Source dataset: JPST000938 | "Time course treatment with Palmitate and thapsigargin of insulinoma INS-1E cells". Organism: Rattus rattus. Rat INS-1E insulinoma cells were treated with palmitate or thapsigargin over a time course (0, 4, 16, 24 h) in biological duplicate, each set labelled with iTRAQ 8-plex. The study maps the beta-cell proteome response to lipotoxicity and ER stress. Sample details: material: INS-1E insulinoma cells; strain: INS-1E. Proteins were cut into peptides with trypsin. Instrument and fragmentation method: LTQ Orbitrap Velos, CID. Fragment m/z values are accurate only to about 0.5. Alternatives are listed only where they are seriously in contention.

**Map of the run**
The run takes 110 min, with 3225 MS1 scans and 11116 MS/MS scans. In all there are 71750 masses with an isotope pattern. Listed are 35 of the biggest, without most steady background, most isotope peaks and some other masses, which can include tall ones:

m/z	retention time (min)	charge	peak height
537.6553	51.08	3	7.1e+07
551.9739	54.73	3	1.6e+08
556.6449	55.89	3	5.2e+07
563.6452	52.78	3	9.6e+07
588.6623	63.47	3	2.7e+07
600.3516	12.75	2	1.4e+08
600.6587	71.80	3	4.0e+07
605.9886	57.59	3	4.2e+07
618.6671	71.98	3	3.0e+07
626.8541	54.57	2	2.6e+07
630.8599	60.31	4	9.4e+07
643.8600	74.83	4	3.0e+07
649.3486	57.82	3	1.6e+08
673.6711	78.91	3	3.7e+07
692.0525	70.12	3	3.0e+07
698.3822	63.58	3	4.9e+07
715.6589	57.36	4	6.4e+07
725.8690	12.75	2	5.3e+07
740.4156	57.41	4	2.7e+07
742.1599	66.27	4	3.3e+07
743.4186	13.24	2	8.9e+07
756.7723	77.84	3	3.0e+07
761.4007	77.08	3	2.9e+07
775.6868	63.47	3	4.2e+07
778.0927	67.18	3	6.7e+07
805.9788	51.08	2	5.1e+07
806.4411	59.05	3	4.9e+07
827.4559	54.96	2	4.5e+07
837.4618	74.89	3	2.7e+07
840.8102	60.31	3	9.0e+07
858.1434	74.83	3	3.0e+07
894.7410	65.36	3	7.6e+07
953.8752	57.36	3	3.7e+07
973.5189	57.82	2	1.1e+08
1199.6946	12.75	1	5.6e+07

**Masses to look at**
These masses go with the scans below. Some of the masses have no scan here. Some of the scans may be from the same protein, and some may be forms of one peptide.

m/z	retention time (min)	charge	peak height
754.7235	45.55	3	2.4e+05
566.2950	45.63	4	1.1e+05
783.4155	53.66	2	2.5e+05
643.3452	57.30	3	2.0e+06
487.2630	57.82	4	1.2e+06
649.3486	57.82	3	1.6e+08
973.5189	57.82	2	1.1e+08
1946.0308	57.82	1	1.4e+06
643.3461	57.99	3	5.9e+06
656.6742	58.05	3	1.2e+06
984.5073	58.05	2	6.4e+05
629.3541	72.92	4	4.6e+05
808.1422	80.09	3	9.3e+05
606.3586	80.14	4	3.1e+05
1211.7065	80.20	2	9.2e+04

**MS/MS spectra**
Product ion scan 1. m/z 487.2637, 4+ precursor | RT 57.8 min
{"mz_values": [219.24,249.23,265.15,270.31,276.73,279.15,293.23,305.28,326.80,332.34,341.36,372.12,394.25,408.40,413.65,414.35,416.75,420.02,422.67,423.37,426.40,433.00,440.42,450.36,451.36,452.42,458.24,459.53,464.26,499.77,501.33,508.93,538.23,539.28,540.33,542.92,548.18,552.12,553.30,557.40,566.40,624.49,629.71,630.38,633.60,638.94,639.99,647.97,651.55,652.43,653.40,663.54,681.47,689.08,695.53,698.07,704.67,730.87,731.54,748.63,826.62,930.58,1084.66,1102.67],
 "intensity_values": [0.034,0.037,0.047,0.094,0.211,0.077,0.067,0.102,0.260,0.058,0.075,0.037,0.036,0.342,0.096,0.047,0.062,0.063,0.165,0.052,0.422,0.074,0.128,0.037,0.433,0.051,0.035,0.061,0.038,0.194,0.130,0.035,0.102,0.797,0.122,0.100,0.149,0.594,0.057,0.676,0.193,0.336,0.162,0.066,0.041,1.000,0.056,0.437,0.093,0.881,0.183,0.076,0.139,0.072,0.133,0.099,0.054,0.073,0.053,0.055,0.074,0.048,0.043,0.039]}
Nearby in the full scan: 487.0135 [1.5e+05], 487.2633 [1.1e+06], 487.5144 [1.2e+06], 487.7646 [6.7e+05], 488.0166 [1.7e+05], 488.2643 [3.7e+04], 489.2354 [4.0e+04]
Annotation:
451.36: y1 +K(itraq8)
276.73: y2^2 +T
681.47: y3 +E
341.36: y3^2
422.67: y4^2 +Y
508.93: y6^2 +AT
566.40: y7^2 +D
647.97: y8^2 +Y
539.28: b2 +(itraq8)-YA
270.31: b2^2
652.43: b3 +L
326.80: b3^2
408.40: b4^2 +Y
930.58: b5 +D
501.33: b6^2 +A
1102.67: b7 +T
552.12: b7^2
633.60: b8^2 +Y
698.07: b9^2 +E
748.63: b10^2 +T
499.77: y6-H2O^2
557.40: y7-H2O^2
638.94: y8-H2O^2
695.53: y9-H2O^2
1084.66: b7-H2O
542.92: b7-H2O^2
624.49: a3 or b8-H2O^2
452.42: y1 M+1
540.33: b2 M+1
653.40: b3 M+1
Candidate: (itraq8)-YALYDATYETK(itraq8)
P(correct): 0.99
Close rivals: -

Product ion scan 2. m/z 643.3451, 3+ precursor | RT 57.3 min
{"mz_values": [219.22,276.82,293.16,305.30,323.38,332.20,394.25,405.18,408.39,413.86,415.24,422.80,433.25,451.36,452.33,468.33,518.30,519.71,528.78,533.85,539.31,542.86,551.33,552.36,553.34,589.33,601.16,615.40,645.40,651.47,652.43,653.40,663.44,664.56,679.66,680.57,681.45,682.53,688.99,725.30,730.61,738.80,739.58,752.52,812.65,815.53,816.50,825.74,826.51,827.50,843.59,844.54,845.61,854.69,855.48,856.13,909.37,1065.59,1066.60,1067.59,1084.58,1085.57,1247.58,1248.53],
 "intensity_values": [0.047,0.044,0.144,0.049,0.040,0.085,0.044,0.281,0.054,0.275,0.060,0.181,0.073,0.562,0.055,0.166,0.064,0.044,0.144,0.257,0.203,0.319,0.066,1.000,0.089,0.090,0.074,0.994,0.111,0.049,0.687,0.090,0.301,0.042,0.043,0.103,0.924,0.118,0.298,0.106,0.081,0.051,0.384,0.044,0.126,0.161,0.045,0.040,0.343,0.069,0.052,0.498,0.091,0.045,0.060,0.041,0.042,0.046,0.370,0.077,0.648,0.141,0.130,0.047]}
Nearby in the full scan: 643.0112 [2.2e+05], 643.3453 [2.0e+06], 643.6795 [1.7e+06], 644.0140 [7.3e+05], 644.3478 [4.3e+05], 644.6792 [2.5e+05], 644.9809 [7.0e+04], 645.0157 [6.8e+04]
Relative to scan 1, this peptide measures about 18.01 Da lighter. Recurring here: that scan's b2, b3, y1, y2^2, y3 and y4^2. Shifted by that mass, divided by the ion's charge: that scan's b7 to 1084.58, b7^2 to 542.86, b9^2 to 688.99, b10^2 to 739.58.
Annotation:
451.36: y1 +K(itraq8)
552.36: y2 +T
276.82: y2^2
681.45: y3 +E
844.54: y4 +Y
422.80: y4^2
468.33: b1 +(itraq8)-Y
539.31: b2 +A
652.43: b3 +L
815.53: b4 +Y
1084.58: b7 +DAT(-h2o)
542.86: b7^2
1247.58: b8 +Y
688.99: b9^2 +E
739.58: b10^2 +T
433.25: y1-H2O
663.44: y3-H2O
826.51: y4-H2O
1066.60: b7-H2O
533.85: b7-H2O^2
615.40: b8-H2O^2
452.33: y1 M+1
553.34: y2 M+1
653.40: b3 M+1
664.56: y3-H2O M+1
682.53: y3 M+1
816.50: b4 M+1
845.61: y4 M+1
1067.59: b7-H2O M+1
1085.57: b7 M+1
1248.53: b8 M+1
Candidate: (itraq8)-YALYDAT(-h2o)YETK(itraq8)
P(correct): 0.60
Close rivals: (itraq8)-YALYD(-h2o)ATYETK(itraq8) (prob. 0.30)
These differ only in where the modification sits.

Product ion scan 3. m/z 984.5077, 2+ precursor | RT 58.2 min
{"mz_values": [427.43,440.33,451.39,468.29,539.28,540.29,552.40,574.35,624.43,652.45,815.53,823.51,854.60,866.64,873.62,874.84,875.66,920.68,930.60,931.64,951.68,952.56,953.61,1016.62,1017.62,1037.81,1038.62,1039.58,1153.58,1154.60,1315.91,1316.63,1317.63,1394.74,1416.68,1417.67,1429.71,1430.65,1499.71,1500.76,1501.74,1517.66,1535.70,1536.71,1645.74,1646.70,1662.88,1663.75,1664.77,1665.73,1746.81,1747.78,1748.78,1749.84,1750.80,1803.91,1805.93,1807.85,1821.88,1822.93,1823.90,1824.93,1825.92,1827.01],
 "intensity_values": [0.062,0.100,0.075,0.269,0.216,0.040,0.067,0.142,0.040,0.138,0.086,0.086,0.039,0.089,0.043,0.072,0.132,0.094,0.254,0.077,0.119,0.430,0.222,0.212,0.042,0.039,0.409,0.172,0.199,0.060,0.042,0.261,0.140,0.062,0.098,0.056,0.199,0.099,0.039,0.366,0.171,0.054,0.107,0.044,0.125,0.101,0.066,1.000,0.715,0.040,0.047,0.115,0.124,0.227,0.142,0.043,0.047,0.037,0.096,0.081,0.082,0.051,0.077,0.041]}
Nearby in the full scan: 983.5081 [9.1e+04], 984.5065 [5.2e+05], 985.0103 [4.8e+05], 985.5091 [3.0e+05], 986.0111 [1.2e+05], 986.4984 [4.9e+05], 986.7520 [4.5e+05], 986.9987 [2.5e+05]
Compared with scan 1, the neutral mass is about 21.98 Da heavier. The peaks in common include scan 1's b2, b3, b5 and y1.
Annotation:
451.39: y1 +K(itraq8)
552.40: y2 +T
866.64: y4 +YE(na)
1038.62: y6 +AT
1153.58: y7 +D
1316.63: y8 +Y
1429.71: y9 +L
1500.76: y10 +A
468.29: b1 +(itraq8)-Y
539.28: b2 +A
652.45: b3 +L
815.53: b4 +Y
930.60: b5 +D
1416.68: b9
1517.66: b10 +T
1499.71: b10-H2O
440.33: a1
624.43: a3
540.29: b2 M+1
931.64: b5 M+1
1039.58: y6 M+1
1154.60: y7 M+1
1317.63: y8 M+1
1417.67: b9 M+1
1430.65: y9 M+1
1501.74: y10 M+1
Candidate: (itraq8)-YALYDATYETK(itraq8) + a sodium ion in place of a proton (+21.982 Da) (site open)
P(correct): 0.90
Close rivals: -

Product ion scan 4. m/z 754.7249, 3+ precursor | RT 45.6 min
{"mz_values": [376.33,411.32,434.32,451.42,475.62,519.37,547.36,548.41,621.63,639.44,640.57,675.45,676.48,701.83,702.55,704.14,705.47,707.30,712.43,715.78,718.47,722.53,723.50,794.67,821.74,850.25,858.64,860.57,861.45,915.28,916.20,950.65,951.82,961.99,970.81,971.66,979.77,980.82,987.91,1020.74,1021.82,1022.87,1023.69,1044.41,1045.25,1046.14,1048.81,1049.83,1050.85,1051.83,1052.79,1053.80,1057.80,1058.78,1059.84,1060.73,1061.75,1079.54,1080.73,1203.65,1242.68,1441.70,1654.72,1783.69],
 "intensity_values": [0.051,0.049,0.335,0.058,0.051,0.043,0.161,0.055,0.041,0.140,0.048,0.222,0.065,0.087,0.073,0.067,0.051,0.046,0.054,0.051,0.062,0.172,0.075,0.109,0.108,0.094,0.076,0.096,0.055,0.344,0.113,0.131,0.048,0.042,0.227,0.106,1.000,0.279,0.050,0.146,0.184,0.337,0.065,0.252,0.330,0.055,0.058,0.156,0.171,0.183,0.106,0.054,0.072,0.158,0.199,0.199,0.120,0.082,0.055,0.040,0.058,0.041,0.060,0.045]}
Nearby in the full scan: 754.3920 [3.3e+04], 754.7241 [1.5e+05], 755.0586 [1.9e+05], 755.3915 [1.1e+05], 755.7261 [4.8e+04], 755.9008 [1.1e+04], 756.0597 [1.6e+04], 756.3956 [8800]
Annotation:
722.53: y3 +K(itraq8)DR
821.74: y4 +V
411.32: y4^2
950.65: y5 +E
1079.54: y6 +E
1242.68: y7 +Y
701.83: y8^2 +C(cam)
794.67: y10^2 +AN
858.64: y11^2 +Q
915.28: y12^2 +L
434.32: b1 +(itraq8)-E
547.36: b2 +L
675.45: b3 +Q
860.57: b5 +AN
1441.70: b9
1044.41: b12^2 +VK(itraq8)D
705.47: y3-NH3
712.43: b9-H2O^2
519.37: a2
718.47: a4
548.41: b2 M+1
676.48: b3 M+1
723.50: y3 M+1
861.45: b5 M+1
951.82: y5 M+1
1080.73: y6 M+1
Candidate: (itraq8)-ELQANC(cam)YEEVK(itraq8)DR
P(correct): 0.99
Close rivals: -

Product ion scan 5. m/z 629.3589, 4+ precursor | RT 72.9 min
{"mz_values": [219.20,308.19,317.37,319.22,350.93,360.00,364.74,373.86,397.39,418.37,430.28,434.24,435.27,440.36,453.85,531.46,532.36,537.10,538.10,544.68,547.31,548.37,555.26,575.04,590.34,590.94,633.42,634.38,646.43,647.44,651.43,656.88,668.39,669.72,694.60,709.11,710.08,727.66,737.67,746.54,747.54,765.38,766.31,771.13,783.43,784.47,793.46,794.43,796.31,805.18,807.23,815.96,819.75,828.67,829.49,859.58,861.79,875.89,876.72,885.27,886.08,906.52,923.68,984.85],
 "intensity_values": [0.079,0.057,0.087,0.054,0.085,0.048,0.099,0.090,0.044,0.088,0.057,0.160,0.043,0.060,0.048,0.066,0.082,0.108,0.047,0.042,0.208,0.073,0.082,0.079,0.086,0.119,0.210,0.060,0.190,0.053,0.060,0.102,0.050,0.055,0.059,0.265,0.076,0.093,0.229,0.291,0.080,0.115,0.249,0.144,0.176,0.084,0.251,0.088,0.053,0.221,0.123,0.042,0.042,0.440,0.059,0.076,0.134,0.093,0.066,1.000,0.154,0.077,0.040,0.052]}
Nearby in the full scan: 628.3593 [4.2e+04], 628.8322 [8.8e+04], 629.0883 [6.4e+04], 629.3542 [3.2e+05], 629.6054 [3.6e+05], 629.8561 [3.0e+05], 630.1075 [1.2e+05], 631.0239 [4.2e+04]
Annotation:
319.22: y3 +SGR
434.24: y4 +D
547.31: y5 +L
646.43: y6 +V
793.46: y7 +M(ox)
397.39: y7^2
906.52: y8 +I
453.85: y8^2
727.66: y10^2 +DK(itraq8)
771.13: y11^2 +S
828.67: y12^2 +D
885.27: y13^2 +I
418.37: b1 +(itraq8)-L
532.36: b2 +N
633.42: b3 +T
317.37: b3^2
746.54: b4 +I
859.58: b5 +I
805.18: b9^2
861.79: b10^2 +I
984.85: b12^2 +M(ox)V
435.27: y4 M+1
548.37: y5 M+1
634.38: b3 M+1
647.44: y6 M+1
747.54: b4 M+1
794.43: y7 M+1
Candidate: (itraq8)-LNTIIDSDK(itraq8)IM(ox)VLDSGR
P(correct): 0.99
Close rivals: -

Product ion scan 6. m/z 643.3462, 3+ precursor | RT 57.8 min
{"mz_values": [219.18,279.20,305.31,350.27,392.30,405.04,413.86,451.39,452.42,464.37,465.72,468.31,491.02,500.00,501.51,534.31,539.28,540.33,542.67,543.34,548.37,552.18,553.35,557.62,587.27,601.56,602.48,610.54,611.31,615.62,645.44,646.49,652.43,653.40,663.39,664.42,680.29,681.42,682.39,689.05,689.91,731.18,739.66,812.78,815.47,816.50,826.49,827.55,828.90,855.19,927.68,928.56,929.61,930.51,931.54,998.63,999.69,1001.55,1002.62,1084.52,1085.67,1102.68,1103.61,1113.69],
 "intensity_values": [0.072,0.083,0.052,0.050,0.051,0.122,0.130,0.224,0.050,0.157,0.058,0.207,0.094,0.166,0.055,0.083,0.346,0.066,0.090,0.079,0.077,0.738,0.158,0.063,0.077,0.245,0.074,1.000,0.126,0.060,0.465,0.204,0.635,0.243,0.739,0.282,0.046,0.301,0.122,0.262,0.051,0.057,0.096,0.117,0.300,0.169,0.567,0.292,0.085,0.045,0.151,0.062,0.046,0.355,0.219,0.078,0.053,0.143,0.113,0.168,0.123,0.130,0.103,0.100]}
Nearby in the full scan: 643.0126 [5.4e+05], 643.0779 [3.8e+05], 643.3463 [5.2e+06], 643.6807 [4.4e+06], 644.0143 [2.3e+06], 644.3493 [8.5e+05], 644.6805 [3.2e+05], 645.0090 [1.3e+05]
Compared with scan 1, this peptide measures about 18.01 Da lighter. Shared peaks include scan 1's b2, b3, b5, b6^2, b7, b7^2 and y1. Shifted by that mass, divided by the ion's charge: scan 1's b9^2 to 689.05, b10^2 to 739.66, y3 to 663.39, y4^2 to 413.86, y6^2 to 500.00.
Annotation:
451.39: y1 +K(itraq8)
663.39: y3 +E(-h2o)T
826.49: y4 +Y
413.86: y4^2
464.37: y5^2 +T
998.63: y6 +A
500.00: y6^2
1113.69: y7 +D
468.31: b1 +(itraq8)-Y
539.28: b2 +A
652.43: b3 +L
815.47: b4 +Y
930.51: b5 +D
465.72: b5^2
1001.55: b6 +A
501.51: b6^2
1102.68: b7 +T
552.18: b7^2
689.05: b9^2 +YE(-h2o)
739.66: b10^2 +T
534.31: y2-H2O
645.44: y3-H2O
491.02: y6-H2O^2
548.37: y7-H2O^2
452.42: y1 M+1
540.33: b2 M+1
646.49: y3-H2O M+1
653.40: b3 M+1
664.42: y3 M+1
816.50: b4 M+1
827.55: y4 M+1
931.54: b5 M+1
999.69: y6 M+1
1002.62: b6 M+1
1103.61: b7 M+1
Candidate: (itraq8)-YALYDATYE(-h2o)TK(itraq8)
P(correct): 0.70
Close rivals: (itraq8)-YALYDATYET(-h2o)K(itraq8) (prob. 0.10); something unlisted (prob. 0.20)
These differ only in where the modification sits.

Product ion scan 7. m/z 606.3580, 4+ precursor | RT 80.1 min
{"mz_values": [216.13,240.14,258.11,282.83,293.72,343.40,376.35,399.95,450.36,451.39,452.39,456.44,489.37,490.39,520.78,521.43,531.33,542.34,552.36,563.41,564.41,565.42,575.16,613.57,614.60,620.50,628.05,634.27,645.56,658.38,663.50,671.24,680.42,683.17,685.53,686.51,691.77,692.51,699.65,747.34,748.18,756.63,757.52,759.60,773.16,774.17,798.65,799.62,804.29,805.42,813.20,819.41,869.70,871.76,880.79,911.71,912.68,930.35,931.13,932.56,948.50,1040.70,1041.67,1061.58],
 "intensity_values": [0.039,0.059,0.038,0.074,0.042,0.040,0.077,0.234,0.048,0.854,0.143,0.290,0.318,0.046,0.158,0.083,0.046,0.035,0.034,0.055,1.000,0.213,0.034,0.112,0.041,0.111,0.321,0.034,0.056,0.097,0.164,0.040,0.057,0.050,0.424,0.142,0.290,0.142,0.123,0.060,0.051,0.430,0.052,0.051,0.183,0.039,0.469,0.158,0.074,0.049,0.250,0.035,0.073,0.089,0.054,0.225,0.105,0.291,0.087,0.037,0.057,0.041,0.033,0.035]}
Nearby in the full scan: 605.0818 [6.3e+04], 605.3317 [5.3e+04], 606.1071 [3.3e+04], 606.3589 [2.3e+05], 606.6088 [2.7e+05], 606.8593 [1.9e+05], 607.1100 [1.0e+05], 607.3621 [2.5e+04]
Annotation:
451.39: y1 +K(itraq8)
564.41: y2 +L
282.83: y2^2
663.50: y3 +V
628.05: y9^2
691.77: y10^2 +Q
756.63: y11^2 +E
813.20: y12^2 +I
869.70: y13^2 +L
376.35: b1 +(itraq8)-A
489.37: b2 +L
685.53: b4 +PV
798.65: b5 +L
399.95: b5^2
911.71: b6 +I
456.44: b6^2
1040.70: b7 +E
613.57: b9^2 +QG
699.65: b11^2 +DG
773.16: b12^2 +F
930.35: b15^2 +SQV
645.56: y3-H2O
871.76: b14-H2O^2
452.39: y1 M+1
490.39: b2 M+1
565.42: y2 M+1
686.51: b4 M+1
799.62: b5 M+1
912.68: b6 M+1
1041.67: b7 M+1
Candidate: (itraq8)-ALPVLIEQGDGFSQVLK(itraq8)
P(correct): 0.99
Close rivals: -

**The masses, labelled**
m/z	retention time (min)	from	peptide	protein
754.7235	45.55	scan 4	(itraq8)-ELQANC(cam)YEEVK(itraq8)DR	Cfl1
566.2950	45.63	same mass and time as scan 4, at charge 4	(itraq8)-ELQANC(cam)YEEVK(itraq8)DR	Cfl1
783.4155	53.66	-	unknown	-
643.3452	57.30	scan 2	(itraq8)-YALYDAT(-h2o)YETK(itraq8) (site uncertain)	Cfl1
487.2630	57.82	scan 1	(itraq8)-YALYDATYETK(itraq8)	Cfl1
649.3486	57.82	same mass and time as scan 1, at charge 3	(itraq8)-YALYDATYETK(itraq8)	Cfl1
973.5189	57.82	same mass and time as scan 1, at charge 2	(itraq8)-YALYDATYETK(itraq8)	Cfl1
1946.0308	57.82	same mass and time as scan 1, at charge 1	(itraq8)-YALYDATYETK(itraq8)	Cfl1
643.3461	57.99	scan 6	(itraq8)-YALYDATYE(-h2o)TK(itraq8) (site uncertain)	Cfl1
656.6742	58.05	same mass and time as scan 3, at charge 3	(itraq8)-YALYDATYETK(itraq8) and a sodium ion in place of a proton (+21.982 Da), position not fixed by the fragments	Cfl1
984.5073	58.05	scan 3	(itraq8)-YALYDATYETK(itraq8) and a sodium ion in place of a proton (+21.982 Da), position not fixed by the fragments	Cfl1
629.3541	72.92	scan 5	(itraq8)-LNTIIDSDK(itraq8)IM(ox)VLDSGR	Abcc4
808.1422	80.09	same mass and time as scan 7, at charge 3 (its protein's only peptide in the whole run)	(itraq8)-ALPVLIEQGDGFSQVLK(itraq8)	Nsl1 (rests on one peptide)
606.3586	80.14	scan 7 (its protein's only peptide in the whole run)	(itraq8)-ALPVLIEQGDGFSQVLK(itraq8)	Nsl1 (rests on one peptide)
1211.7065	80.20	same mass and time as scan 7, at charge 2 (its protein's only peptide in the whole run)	(itraq8)-ALPVLIEQGDGFSQVLK(itraq8)	Nsl1 (rests on one peptide)

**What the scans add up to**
- Scans 1, 2, 3, 4 and 6: 2 peptides of Cofilin-1 (Cfl1, P45592, Rattus norvegicus). These scans cover residues 82-92 and 134-146 of its 166 residues.